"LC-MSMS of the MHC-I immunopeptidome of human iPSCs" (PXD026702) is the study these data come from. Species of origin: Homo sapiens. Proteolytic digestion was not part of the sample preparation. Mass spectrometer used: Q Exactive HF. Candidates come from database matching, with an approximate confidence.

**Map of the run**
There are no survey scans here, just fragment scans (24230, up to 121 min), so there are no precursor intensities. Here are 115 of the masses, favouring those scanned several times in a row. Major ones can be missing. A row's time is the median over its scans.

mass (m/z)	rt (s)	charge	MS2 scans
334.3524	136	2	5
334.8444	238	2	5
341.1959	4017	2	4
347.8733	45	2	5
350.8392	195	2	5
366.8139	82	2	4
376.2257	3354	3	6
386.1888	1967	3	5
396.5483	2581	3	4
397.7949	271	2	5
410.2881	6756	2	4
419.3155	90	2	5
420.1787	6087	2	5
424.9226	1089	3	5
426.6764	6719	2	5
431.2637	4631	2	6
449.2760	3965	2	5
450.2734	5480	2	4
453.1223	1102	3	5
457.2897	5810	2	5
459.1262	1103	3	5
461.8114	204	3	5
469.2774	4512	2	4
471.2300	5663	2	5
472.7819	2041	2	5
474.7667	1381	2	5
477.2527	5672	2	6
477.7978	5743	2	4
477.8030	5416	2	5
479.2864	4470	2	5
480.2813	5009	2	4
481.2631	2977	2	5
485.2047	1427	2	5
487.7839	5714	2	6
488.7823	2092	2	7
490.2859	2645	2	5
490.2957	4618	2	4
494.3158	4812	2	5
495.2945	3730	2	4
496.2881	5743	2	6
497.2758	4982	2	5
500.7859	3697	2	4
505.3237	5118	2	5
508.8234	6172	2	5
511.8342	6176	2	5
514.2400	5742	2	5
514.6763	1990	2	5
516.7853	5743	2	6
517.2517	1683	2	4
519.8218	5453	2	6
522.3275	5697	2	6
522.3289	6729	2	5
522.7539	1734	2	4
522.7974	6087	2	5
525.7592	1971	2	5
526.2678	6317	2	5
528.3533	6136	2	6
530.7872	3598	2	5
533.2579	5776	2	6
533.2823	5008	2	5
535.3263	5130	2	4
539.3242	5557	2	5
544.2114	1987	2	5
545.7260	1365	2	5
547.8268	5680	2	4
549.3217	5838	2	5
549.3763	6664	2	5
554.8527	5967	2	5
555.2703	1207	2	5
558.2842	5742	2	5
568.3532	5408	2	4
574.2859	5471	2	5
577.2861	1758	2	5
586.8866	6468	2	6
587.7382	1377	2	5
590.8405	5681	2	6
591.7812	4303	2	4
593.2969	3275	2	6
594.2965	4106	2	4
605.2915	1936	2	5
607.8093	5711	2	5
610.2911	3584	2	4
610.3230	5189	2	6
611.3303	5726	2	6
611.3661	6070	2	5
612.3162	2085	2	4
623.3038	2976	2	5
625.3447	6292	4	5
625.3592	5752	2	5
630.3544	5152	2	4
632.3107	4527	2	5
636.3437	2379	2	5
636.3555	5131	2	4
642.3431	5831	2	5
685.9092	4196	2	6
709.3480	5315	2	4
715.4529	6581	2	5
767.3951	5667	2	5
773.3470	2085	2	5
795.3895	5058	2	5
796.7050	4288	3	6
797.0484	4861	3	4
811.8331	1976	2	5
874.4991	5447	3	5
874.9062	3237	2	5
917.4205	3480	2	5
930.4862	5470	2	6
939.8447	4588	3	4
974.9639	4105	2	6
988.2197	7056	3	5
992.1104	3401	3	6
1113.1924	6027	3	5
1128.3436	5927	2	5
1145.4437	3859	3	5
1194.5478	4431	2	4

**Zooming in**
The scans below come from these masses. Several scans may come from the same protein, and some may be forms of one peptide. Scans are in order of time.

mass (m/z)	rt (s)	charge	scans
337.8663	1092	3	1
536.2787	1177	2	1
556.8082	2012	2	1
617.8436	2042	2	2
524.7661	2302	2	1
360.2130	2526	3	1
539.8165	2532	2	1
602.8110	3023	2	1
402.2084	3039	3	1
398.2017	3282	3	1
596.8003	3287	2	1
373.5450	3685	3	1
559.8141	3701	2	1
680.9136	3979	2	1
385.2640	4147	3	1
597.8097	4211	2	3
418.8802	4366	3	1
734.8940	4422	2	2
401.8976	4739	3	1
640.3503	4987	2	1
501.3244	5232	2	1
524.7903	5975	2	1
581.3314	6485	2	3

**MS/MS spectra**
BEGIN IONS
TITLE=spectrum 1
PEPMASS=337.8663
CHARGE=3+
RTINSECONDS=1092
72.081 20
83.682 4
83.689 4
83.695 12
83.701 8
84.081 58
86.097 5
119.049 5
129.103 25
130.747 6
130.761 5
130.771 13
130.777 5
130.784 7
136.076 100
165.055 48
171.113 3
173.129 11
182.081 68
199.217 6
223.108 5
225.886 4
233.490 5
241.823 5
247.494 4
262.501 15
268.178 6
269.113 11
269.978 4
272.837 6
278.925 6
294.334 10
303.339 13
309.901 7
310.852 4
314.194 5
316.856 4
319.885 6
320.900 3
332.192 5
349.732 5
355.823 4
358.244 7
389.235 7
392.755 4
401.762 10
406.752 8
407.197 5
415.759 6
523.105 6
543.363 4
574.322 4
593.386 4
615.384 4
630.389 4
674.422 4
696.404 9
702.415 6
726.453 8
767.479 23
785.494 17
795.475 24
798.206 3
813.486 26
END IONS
Peak labels:
y1+ 182.08
y2+ 269.11
b2++ 129.10
b3+ 358.24
b5+ 543.36
b8++ 415.76
b3-NH3++ 171.11
b6-NH3++ 314.19
b7-NH3+ 726.45
b8-NH3+ 813.49
b8-H2O++ 406.75
p-NH3+++ 332.19
imm V 72.08
imm K-NH3 84.08
imm Y 136.08
Putative peptide: KKTGKTVSY (prob. 99%)
From: Copper transport protein ATOX1 (ATOX1, O00244)

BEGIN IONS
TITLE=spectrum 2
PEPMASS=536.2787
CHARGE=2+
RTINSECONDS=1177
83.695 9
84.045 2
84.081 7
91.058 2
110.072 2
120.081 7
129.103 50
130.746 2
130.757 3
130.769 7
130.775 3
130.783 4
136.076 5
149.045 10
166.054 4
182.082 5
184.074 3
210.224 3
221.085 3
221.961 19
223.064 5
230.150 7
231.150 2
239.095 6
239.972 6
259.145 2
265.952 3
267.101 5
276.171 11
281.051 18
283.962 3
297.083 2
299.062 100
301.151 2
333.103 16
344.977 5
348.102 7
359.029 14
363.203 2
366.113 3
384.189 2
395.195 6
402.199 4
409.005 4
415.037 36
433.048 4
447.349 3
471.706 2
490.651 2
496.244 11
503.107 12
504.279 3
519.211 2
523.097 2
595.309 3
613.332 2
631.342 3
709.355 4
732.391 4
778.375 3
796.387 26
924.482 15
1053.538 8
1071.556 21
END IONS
Peak labels:
y1+ 166.05
y2+ 267.10
y3+ 395.20
y4+ 496.24
y5+ 595.31
y6+ 709.36
y7+ 796.39
y8+ 924.48
b2+ 276.17
b3+ 363.20
y7-CH4SO+ 732.39
y7-H2O+ 778.38
b2-NH3+ 259.15
p-CH4SO++ 504.28
p+ 1071.56
imm K-NH3 84.08
imm F 120.08
Putative peptide: FKSNVTKTM[+15.9949] (prob. 99%)
From: PRELI domain-containing protein 1, mitochondrial (PRELID1, Q9Y255)

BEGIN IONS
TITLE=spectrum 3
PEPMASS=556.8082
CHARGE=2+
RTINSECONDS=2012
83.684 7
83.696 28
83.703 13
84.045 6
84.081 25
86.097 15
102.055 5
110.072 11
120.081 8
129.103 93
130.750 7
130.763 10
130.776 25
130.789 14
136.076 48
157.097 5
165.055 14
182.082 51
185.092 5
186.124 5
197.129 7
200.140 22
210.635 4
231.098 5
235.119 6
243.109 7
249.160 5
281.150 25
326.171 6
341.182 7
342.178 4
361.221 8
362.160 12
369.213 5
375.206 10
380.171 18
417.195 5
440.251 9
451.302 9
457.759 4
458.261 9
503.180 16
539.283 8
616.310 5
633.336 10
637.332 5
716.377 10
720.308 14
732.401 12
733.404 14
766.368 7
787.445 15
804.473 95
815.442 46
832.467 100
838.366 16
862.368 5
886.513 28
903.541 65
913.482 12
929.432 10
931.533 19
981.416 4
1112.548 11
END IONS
Peak labels:
y1+ 182.08
y2+ 281.15
y7+ 913.48
b2+ 200.14
b6+ 733.40
b7+ 832.47
b8+ 931.53
b6-NH3+ 716.38
b7-NH3+ 815.44
b8-NH3++ 457.76
a7+ 804.47
a8+ 903.54
int NQV 342.18
imm Q-NH3 84.05
imm K-NH3 84.08
imm Y 136.08
Putative peptide: AKYKNQVVY (prob. 99%)
From: Integrator complex subunit 10 (INTS10, Q9NVR2)

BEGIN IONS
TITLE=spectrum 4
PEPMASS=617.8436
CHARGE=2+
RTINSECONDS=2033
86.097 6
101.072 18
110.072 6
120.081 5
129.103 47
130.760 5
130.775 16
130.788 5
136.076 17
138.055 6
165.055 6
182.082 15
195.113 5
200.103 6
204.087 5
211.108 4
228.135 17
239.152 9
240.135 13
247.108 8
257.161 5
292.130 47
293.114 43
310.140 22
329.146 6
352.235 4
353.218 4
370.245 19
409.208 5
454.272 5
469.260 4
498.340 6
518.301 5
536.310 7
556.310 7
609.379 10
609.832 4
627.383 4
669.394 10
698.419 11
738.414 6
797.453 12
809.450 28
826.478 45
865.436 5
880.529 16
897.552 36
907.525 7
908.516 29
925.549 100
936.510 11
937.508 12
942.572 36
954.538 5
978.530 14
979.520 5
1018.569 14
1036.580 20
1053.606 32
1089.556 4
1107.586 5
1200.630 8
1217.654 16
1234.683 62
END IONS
Peak labels:
y1+ 182.08
y2+ 310.14
y3+ 409.21
y7+ 865.44
y8+ 978.53
b2+ 257.16
b3+ 370.25
b4+ 498.34
b5+ 627.38
b6+ 698.42
b7+ 826.48
b8+ 925.55
b9+ 1053.61
y2-H2O+ 292.13
y2-NH3+ 293.11
y9-NH3+ 1089.56
b2-H2O+ 239.15
b2-NH3+ 240.14
b3-H2O+ 352.24
b3-NH3+ 353.22
b7-NH3+ 809.45
b8-NH3+ 908.52
b8-H2O++ 454.27
b9-NH3+ 1036.58
b9-H2O++ 518.30
a8+ 897.55
p+ 1234.68
int AQ 200.10
int QV 228.14
int EAQ 329.15
imm L/I 86.10
imm Q 101.07
imm Y 136.08
Putative peptide: KQLKEAQVQY (prob. 99%)
From: Asparagine synthetase [glutamine-hydrolyzing] (ASNS, P08243)

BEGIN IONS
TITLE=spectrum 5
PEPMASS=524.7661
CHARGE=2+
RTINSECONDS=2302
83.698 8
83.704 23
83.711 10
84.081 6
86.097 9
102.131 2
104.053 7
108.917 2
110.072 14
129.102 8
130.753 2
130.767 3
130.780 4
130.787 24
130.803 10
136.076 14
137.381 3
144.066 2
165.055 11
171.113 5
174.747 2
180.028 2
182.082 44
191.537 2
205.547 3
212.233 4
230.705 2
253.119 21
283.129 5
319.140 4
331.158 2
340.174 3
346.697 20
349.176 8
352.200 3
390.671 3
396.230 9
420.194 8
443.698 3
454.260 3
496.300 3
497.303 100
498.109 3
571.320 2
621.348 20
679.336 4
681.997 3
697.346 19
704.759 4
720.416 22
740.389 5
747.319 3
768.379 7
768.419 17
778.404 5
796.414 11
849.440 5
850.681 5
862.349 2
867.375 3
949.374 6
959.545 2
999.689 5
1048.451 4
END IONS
Peak labels:
y1+ 182.08
y2+ 253.12
b6+ 697.35
b6++ 349.18
b7+ 796.41
b6-H2O+ 679.34
b6-H2O++ 340.17
b7-H2O+ 778.40
b8-H2O+ 849.44
a7+ 768.42
imm K-NH3 84.08
imm M 104.05
imm H 110.07
imm Y 136.08
Putative peptide: HKVNSMVAY (prob. 75%); or HIPYWVAY (prob. 15%)
From: Mitotic spindle assembly checkpoint protein MAD2A (MAD2L1, Q13257), if the peptide is right

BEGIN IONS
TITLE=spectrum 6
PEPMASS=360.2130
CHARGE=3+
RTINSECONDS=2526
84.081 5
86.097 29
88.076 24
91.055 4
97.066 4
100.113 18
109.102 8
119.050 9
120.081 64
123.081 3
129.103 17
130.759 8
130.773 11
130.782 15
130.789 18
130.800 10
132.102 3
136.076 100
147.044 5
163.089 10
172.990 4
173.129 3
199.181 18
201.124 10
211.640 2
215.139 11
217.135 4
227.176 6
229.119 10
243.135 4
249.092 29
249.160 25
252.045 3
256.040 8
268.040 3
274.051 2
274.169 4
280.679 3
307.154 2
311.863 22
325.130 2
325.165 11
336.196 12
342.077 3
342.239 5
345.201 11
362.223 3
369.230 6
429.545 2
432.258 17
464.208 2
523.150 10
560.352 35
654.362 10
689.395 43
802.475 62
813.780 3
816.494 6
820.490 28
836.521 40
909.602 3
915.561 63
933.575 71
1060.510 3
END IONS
Peak labels:
y4+ 432.26
y5+ 560.35
y5++ 280.68
y6+ 689.40
y6++ 345.20
y7+ 802.48
y8+ 915.56
y6-H2O++ 336.20
a2+ 249.16
int LL-CO 199.18
int LE-CO 215.14
int LL 227.18
int LE 243.14
imm K-NH3 84.08
imm L/I 86.10
imm Y 136.08
Putative peptide: YLLEKSRAV (prob. 99%)
From: Myosin-10 (MYH10, P35580)

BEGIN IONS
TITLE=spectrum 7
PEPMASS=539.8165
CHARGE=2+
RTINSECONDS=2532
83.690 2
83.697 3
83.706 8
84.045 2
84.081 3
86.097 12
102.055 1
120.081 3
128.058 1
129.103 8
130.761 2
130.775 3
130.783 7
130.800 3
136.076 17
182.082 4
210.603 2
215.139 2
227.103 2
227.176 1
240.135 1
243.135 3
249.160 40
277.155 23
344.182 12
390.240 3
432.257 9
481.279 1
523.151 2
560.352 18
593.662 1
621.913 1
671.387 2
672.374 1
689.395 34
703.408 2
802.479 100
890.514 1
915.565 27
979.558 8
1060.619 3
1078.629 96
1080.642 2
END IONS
Same neutral mass as scan 6, in a different charge state and at about the same time. The peaks in common include that scan's y4+, y5+, y6+, y7+ and y8+.
Peak labels:
y4+ 432.26
y5+ 560.35
y6+ 689.40
y7+ 802.48
y8+ 915.57
b2+ 277.16
b3+ 390.24
b7+ 890.51
b8++ 481.28
y6-H2O+ 671.39
y6-NH3+ 672.37
a2+ 249.16
p+ 1078.63
int LE-CO 215.14
int LL 227.18
int LE 243.14
imm E-H2O 84.05
imm K-NH3 84.08
imm L/I 86.10
imm E 102.06
imm Y 136.08
Putative peptide: YLLEKSRAV (prob. 99%)
From: Myosin-10 (MYH10, P35580)

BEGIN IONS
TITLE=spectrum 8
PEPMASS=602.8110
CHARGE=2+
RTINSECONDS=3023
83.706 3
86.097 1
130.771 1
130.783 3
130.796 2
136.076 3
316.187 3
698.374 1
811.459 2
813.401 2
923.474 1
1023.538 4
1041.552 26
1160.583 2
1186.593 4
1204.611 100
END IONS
Peak labels:
y6+ 811.46
y8+ 1041.55
b8+ 1023.54
y7-NH3+ 923.47
p+ 1204.61
imm Y 136.08
Putative peptide: YTERAVFRY (prob. 90%)
From: Vacuolar protein sorting-associated protein 18 homolog (VPS18, Q9P253)

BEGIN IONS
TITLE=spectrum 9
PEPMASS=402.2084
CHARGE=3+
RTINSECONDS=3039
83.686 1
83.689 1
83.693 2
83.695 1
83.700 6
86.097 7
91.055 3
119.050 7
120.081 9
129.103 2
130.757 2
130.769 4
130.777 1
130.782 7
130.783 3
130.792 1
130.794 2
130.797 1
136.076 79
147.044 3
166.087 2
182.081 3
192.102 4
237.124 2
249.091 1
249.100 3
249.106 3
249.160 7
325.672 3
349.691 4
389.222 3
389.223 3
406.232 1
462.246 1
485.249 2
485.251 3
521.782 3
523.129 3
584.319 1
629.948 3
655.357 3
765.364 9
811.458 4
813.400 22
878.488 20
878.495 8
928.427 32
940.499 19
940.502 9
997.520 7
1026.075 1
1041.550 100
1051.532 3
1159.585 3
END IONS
Peak labels:
y1+ 182.08
y3+ 485.25
y4+ 584.32
y5+ 655.36
y6+ 811.46
y6++ 406.23
y7+ 940.50
y8+ 1041.55
y7-NH3++ 462.25
a2+ 237.12
imm F 120.08
imm Y 136.08
Putative peptide: YTERAVFRY (prob. 99%)
From: Vacuolar protein sorting-associated protein 18 homolog (VPS18, Q9P253)

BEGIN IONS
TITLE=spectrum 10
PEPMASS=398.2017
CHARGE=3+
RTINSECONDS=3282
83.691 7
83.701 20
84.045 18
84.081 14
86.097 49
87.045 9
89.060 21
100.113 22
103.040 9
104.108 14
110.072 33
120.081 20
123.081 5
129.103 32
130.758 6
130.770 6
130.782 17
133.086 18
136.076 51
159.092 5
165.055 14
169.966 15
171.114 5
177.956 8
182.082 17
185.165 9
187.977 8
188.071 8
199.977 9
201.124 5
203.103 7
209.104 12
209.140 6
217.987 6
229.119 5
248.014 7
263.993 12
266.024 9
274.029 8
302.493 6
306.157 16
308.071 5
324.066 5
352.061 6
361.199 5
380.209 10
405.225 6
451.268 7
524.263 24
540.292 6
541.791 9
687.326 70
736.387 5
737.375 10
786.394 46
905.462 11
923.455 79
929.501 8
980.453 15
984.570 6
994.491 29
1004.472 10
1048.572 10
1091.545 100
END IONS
Peak labels:
y2+ 361.20
y3+ 524.26
y4+ 687.33
y5+ 786.39
y6+ 923.46
y7+ 994.49
y8+ 1091.55
a2+ 171.11
int AH 209.10
int PAH 306.16
int PAHV 405.23
imm H 110.07
imm Y 136.08
imm W 159.09
Putative peptide: TPAHVYYRW (prob. 99%)
From: U2 snRNP-associated SURP motif-containing protein (U2SURP, O15042)

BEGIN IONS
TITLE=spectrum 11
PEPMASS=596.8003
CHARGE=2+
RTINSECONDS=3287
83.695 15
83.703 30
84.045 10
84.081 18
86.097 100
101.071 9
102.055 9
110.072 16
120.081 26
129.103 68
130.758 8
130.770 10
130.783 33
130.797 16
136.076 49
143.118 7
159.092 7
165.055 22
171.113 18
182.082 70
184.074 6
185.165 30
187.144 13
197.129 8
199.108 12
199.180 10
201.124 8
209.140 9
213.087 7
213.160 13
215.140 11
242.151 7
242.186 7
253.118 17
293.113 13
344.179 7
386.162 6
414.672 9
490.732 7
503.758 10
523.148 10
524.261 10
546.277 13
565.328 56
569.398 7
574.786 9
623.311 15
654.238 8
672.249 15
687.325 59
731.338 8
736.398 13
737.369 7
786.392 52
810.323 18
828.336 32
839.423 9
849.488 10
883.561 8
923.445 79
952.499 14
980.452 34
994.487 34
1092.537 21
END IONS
Same neutral mass as scan 10, in a different charge state and at about the same time. Shared peaks include that scan's y3+, y4+, y5+, y6+ and y7+.
Peak labels:
y3+ 524.26
y4+ 687.33
y5+ 786.39
y6+ 923.45
y7+ 994.49
y8++ 546.28
b2+ 199.11
a2+ 171.11
a3+ 242.15
imm H 110.07
imm Y 136.08
imm W 159.09
Putative peptide: TPAHVYYRW (prob. 99%)
From: U2 snRNP-associated SURP motif-containing protein (U2SURP, O15042)

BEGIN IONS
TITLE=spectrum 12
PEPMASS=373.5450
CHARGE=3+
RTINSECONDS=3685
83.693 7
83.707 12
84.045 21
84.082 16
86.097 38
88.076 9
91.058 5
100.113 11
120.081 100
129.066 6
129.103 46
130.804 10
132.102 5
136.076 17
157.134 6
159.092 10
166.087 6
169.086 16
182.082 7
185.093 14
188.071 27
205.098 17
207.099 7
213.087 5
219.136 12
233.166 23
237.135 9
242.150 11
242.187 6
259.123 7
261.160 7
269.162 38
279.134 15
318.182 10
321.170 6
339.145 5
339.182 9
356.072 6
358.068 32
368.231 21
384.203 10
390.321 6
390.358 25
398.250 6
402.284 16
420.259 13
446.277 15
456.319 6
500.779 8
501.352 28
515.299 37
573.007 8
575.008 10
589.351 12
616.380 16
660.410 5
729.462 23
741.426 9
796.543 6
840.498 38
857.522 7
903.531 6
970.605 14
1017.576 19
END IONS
Peak labels:
y1+ 205.10
y2+ 318.18
y3+ 446.28
y5+ 660.41
y7+ 903.53
y8+ 1017.58
y8-NH3++ 500.78
imm K-NH3 84.08
imm L/I 86.10
imm W 159.09
Putative peptide: TNDKTIKLW (prob. 90%)
From: Serine/threonine-protein phosphatase 2A 55 kDa regulatory subunit B alpha isoform (PPP2R2A, P63151) (or a close relative)
Likely interfering peptide: FLQLDVKRV (3+), giving b2+ 261.16, y3+ 402.28, y4+ 501.35, y5+ 616.38, y6+ 729.46, y7+ 857.52, y8+ 970.61

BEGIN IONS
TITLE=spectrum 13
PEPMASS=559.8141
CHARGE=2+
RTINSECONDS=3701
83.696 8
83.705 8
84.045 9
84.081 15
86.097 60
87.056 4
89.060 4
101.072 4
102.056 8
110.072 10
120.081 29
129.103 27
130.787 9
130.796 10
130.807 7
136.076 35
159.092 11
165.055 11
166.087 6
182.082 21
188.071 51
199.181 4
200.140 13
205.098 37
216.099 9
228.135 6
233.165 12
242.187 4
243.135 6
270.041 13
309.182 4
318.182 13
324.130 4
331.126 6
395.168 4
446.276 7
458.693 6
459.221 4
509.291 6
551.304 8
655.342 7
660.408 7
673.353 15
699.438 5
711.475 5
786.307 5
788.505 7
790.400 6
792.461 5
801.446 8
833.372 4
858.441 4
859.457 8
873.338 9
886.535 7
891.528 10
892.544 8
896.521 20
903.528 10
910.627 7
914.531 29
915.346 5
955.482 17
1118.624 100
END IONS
Same neutral mass as scan 12, in a different charge state and at about the same time. Shared peaks include scan 12's y1+, y2+, y3+, y5+ and y7+.
Peak labels:
y1+ 205.10
y2+ 318.18
y3+ 446.28
y5+ 660.41
y6+ 788.51
y7+ 903.53
y8++ 509.29
b2+ 216.10
b3+ 331.13
b4+ 459.22
b6+ 673.35
b7+ 801.45
b8+ 914.53
b6-H2O+ 655.34
b8-H2O+ 896.52
a8+ 886.54
p-NH3++ 551.30
p+ 1118.62
imm K-NH3 84.08
imm L/I 86.10
imm N 87.06
imm W 159.09
Putative peptide: TNDKTIKLW (prob. 99%)
From: Serine/threonine-protein phosphatase 2A 55 kDa regulatory subunit B alpha isoform (PPP2R2A, P63151) (or a close relative)
Likely interfering peptide: DAHAFDEEW (2+), giving b3+ 324.13, b4+ 395.17, b7+ 786.31, b8+ 915.35

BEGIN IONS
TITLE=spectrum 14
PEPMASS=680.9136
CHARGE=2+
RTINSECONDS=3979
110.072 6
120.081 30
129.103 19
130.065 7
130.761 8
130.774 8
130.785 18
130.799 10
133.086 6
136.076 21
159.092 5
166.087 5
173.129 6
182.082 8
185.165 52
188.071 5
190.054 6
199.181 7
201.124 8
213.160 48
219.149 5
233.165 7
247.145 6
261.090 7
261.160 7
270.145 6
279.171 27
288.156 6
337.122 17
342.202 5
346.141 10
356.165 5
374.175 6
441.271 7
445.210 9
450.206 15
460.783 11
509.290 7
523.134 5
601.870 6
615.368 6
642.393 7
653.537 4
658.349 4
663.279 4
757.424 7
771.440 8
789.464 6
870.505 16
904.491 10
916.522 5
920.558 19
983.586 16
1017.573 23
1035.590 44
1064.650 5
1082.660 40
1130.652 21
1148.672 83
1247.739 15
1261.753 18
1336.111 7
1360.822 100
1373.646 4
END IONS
Peak labels:
y2+ 279.17
y8+ 920.56
y8++ 460.78
y9+ 1035.59
y10+ 1148.67
y11+ 1261.75
b2+ 213.16
b4+ 441.27
b9+ 983.59
b10+ 1082.66
b11++ 615.37
y2-H2O+ 261.16
y9-H2O+ 1017.57
y9-H2O++ 509.29
y10-H2O+ 1130.65
b10-H2O+ 1064.65
a2+ 185.17
p+ 1360.82
int VF-CO 219.15
int VF 247.15
int LLD 342.20
imm F 120.08
Putative peptide: VLLDTANKKVFL (prob. 99%)
From: Asparagine synthetase [glutamine-hydrolyzing] (ASNS, P08243)

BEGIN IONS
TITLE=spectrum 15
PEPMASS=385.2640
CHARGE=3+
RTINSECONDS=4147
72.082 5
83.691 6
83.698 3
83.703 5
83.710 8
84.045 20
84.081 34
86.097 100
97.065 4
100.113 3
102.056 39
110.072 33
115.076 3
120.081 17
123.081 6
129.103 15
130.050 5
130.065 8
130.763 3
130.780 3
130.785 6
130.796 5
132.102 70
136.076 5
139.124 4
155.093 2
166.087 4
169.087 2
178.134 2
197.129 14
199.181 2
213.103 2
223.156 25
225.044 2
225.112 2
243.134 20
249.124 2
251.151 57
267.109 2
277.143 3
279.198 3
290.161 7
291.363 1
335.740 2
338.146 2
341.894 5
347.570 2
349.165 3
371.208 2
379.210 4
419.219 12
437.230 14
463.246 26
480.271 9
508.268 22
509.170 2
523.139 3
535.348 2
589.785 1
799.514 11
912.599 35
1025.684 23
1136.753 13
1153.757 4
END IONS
Peak labels:
y1+ 132.10
y4++ 279.20
y5++ 335.74
y6+ 799.51
y7+ 912.60
y8+ 1025.68
imm E-H2O 84.05
imm K-NH3 84.08
imm L/I 86.10
imm E 102.06
Putative peptide: KLLELIRRL (prob. 99%)
From: Ubiquitin carboxyl-terminal hydrolase 9X (USP9X, Q93008) (or a close relative)

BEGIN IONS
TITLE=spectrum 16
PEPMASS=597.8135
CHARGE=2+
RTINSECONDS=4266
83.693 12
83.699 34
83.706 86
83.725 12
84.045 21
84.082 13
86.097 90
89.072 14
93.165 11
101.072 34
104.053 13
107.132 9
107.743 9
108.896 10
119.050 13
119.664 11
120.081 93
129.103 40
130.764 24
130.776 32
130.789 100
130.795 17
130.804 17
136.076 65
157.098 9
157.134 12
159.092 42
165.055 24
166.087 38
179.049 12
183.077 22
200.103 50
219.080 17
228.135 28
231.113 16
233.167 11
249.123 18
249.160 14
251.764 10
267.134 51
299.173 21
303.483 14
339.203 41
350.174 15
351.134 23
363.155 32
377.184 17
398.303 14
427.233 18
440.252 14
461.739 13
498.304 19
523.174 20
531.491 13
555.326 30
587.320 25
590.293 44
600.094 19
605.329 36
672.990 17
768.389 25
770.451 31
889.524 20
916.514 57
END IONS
Peak labels:
y1+ 166.09
y2+ 267.13
y5+ 605.33
y6+ 768.39
b2+ 200.10
b3+ 299.17
b4+ 427.23
b5+ 590.29
y2-H2O+ 249.12
y3-H2O+ 377.18
y5-H2O+ 587.32
b2-NH3+ 183.08
int PLQ 339.20
int PLQT 440.25
imm Q-NH3 84.05
imm L/I 86.10
imm Q 101.07
imm F 120.08
imm Y 136.08
Putative peptide: AQVQYPLQTF (prob. 99%)
From: Asparagine synthetase [glutamine-hydrolyzing] (ASNS, P08243)

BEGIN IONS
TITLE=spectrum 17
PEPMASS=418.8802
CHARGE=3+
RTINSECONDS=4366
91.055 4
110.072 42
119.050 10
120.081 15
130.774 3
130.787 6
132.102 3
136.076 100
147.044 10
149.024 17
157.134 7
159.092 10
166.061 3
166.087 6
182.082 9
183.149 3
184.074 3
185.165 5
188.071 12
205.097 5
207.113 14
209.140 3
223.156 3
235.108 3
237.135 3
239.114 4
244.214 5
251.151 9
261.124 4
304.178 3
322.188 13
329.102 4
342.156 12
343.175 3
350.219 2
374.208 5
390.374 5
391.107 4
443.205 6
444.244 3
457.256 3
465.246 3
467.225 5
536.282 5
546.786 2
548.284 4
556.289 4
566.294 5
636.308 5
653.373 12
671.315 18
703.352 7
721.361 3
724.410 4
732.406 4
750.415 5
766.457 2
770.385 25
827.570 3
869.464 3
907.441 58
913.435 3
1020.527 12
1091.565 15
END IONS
Peak labels:
y1+ 205.10
y2+ 342.16
y3+ 443.21
y4+ 556.29
y5+ 671.32
y6+ 770.39
y7+ 907.44
y8+ 1020.53
y9+ 1091.57
b2+ 235.11
a2+ 207.11
int HV-CO 209.14
int LH-CO 223.16
int HV 237.14
int TH 239.11
int LH 251.15
int ALH 322.19
int LHV 350.22
int LHVD 465.25
int DITH 467.23
imm H 110.07
imm Y 136.08
imm W 159.09
Putative peptide: YALHVDITHW (prob. 99%)
From: Dihydropyrimidinase-related protein 3 (DPYSL3, Q14195)

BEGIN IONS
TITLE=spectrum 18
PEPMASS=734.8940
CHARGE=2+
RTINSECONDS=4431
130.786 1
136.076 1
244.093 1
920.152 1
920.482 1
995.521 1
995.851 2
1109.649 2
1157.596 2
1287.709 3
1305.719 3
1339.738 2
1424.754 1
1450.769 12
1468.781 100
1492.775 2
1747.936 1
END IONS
Peak labels:
y8+ 1109.65
y10+ 1339.74
b10+ 1287.71
b9-NH3+ 1157.60
p+ 1468.78
imm Y 136.08
Putative peptide: ETERFRELLLY (prob. 90%)
From: Protein transport protein Sec16A (SEC16A, O15027)

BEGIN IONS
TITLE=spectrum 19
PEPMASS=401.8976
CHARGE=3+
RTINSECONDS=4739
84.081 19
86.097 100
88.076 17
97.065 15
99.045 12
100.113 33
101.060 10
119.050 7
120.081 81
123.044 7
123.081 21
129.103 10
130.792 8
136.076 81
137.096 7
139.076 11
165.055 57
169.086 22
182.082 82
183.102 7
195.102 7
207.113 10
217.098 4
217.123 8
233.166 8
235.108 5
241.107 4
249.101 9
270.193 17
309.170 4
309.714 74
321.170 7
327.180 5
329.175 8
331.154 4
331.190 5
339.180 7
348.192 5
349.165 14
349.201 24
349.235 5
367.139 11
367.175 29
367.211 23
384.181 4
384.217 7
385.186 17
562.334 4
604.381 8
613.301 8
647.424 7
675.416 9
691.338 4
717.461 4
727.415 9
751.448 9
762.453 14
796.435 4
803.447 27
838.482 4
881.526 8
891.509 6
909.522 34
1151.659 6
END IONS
Peak labels:
y1+ 182.08
b2++ 129.10
b5+ 604.38
b6+ 751.45
b7+ 838.48
b8+ 909.52
y3-H2O+ 348.19
b8-H2O+ 891.51
a8+ 881.53
imm K-NH3 84.08
imm L/I 86.10
imm F 120.08
imm Y 136.08
Putative peptide: KKSFLFSALY (prob. 99%)
From: Very long chain fatty acid elongase 6 (ELOVL6, Q9H5J4)

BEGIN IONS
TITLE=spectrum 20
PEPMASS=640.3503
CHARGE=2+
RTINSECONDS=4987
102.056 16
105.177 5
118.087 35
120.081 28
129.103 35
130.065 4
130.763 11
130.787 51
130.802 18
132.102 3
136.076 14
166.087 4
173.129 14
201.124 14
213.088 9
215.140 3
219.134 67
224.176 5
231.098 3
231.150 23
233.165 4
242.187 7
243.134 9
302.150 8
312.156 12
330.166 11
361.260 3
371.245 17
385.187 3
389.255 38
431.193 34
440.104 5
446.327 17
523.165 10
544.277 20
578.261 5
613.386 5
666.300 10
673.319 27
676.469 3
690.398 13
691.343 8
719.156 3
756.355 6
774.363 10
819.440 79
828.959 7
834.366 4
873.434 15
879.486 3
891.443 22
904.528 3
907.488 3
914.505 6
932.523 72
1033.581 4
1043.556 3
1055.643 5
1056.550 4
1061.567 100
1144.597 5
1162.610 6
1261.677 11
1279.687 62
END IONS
Peak labels:
y1+ 118.09
y2+ 219.13
y8+ 891.44
b2+ 242.19
b3+ 389.26
b6+ 690.40
b7+ 819.44
b8+ 932.52
b9+ 1061.57
b10+ 1162.61
y2-H2O+ 201.12
y3-H2O+ 330.17
y8-H2O+ 873.43
b2-H2O+ 224.18
b3-H2O+ 371.25
b8-H2O+ 914.51
b9-H2O+ 1043.56
b10-H2O+ 1144.60
a3+ 361.26
a8+ 904.53
p+ 1279.69
int ET-H2O 213.09
int EI-CO 215.14
int ET 231.10
int EI 243.13
int FPG 302.15
int PGFE 431.19
int PGFEI 544.28
int PGFEIE 673.32
imm E 102.06
imm F 120.08
Putative peptide: KLFPGFEIETV (prob. 99%)
From: Asparagine synthetase [glutamine-hydrolyzing] (ASNS, P08243)

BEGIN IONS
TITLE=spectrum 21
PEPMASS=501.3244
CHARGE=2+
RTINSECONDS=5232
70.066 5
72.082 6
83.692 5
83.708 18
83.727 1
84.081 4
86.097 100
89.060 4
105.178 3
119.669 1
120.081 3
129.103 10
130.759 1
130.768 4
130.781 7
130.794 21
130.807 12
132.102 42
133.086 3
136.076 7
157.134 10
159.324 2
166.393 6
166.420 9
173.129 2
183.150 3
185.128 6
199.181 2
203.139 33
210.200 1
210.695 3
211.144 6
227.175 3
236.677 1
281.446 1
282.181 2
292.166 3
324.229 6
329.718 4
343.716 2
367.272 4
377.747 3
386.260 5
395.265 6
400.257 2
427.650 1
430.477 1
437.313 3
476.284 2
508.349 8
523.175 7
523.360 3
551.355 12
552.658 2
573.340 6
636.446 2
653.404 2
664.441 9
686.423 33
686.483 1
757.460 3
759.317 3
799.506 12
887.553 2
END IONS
Peak labels:
y1+ 132.10
y2+ 203.14
b2+ 185.13
b3+ 282.18
b4+ 395.27
b5+ 523.36
b6+ 686.42
b6++ 343.72
b7+ 799.51
b7++ 400.26
a2+ 157.13
a4+ 367.27
int PL-CO 183.15
int PL 211.14
int KY 292.17
int KYLA 476.28
imm P 70.07
imm K-NH3 84.08
imm L/I 86.10
imm Y 136.08
Putative peptide: LAPLKYLAL (prob. 95%)
From: Dynein regulatory complex subunit 7 (DRC7, Q8IY82)

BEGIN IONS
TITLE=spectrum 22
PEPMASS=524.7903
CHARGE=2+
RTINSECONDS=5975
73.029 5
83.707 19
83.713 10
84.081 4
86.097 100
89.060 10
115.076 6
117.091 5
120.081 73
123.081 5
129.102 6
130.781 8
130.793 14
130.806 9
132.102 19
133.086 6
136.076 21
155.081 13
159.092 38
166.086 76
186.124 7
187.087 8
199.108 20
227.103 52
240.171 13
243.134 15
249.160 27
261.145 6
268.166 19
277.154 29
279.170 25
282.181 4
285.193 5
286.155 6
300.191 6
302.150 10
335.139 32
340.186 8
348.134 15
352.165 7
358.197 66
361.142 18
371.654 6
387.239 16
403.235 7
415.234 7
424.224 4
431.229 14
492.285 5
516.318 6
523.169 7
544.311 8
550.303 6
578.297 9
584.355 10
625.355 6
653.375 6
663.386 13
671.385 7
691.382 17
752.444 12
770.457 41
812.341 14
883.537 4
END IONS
Peak labels:
y1+ 132.10
y2+ 261.15
y3+ 358.20
y6+ 625.36
b2+ 277.15
b3+ 424.22
b5+ 578.30
b6+ 691.38
y2-H2O+ 243.13
y3-H2O+ 340.19
a2+ 249.16
a5+ 550.30
a6+ 663.39
int PGI 268.17
int FPG 302.15
int LFPG 415.23
imm L/I 86.10
imm F 120.08
imm Y 136.08
Putative peptide: YLFPGIPEL (prob. 99%)
From: FAD synthase (FLAD1, Q8NFF5)
Likely interfering peptide: GKVWLSVLF (2+), giving y1+ 166.09, b2+ 186.12, y2+ 279.17, b3+ 285.19, b5+ 584.36, b6+ 671.39, b7+ 770.46, b8+ 883.54

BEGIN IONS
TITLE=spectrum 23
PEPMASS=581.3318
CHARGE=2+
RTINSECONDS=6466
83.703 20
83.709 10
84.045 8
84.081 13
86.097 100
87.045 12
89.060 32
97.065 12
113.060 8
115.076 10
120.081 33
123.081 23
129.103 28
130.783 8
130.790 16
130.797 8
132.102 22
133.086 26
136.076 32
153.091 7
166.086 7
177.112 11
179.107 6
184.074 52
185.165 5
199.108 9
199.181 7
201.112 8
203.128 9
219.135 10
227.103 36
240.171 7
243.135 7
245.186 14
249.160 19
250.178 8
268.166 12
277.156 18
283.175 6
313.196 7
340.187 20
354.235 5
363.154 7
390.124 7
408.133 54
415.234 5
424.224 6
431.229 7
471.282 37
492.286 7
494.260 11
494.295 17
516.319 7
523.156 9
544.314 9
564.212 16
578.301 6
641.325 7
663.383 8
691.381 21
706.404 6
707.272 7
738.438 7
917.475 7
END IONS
Compared with scan 22, the neutral mass is about 113.08 Da heavier. Shared peaks include scan 22's b2+, b3+, b5+, b6+ and y1+. Moved by the same mass: that scan's y3+ to 471.28 (y4+ here), y6+ to 738.44 (y7+ here).
Peak labels:
y1+ 132.10
y2+ 245.19
y4+ 471.28
y7+ 738.44
b2+ 277.16
b3+ 424.22
b5+ 578.30
b6+ 691.38
b8+ 917.48
a2+ 249.16
a6+ 663.38
int PGI 268.17
int IPE 340.19
int LFPG 415.23
int PGIPE 494.26
imm E-H2O 84.05
imm L/I 86.10
imm F 120.08
imm Y 136.08
Putative peptide: YLFPGIPELL (prob. 99%)
From: FAD synthase (FLAD1, Q8NFF5)

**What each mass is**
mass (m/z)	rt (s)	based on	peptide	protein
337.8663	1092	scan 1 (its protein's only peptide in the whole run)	KKTGKTVSY	ATOX1 (rests on one peptide)
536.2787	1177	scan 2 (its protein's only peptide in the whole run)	FKSNVTKTM[+15.9949]	PRELID1 (rests on one peptide)
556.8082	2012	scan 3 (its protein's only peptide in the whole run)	AKYKNQVVY	INTS10 (rests on one peptide)
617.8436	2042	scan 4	KQLKEAQVQY	ASNS
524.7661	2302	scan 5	HKVNSMVAY (uncertain)	MAD2L1, if the peptide is right
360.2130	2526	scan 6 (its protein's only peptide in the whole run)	YLLEKSRAV	MYH10 (rests on one peptide)
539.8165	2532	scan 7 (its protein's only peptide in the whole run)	YLLEKSRAV	MYH10 (rests on one peptide)
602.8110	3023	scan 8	YTERAVFRY	VPS18
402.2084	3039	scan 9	YTERAVFRY	VPS18
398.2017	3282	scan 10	TPAHVYYRW	U2SURP
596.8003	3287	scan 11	TPAHVYYRW	U2SURP
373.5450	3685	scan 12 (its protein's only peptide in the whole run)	TNDKTIKLW	PPP2R2A (or a close relative) (rests on one peptide)
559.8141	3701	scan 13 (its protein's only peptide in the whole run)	TNDKTIKLW	PPP2R2A (or a close relative) (rests on one peptide)
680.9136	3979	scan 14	VLLDTANKKVFL	ASNS
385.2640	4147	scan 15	KLLELIRRL	USP9X (or a close relative)
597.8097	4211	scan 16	AQVQYPLQTF	ASNS
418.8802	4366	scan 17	YALHVDITHW	DPYSL3
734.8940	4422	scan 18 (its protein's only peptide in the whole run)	ETERFRELLLY	SEC16A (rests on one peptide)
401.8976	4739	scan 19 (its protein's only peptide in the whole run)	KKSFLFSALY	ELOVL6 (rests on one peptide)
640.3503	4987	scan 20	KLFPGFEIETV	ASNS
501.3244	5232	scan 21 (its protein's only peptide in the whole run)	LAPLKYLAL	DRC7 (rests on one peptide)
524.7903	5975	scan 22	YLFPGIPEL	FLAD1
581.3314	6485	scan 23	YLFPGIPELL	FLAD1

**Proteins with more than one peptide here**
- Scans 4, 14, 16 and 20: 4 peptides of Asparagine synthetase [glutamine-hydrolyzing] (ASNS, P08243). These scans cover residues 124-135, 221-231 and 272-286 of its 561 residues.
- Scans 22 and 23: 2 peptides of FAD synthase (FLAD1, Q8NFF5). These scans cover residues 252-261 of its 587 residues.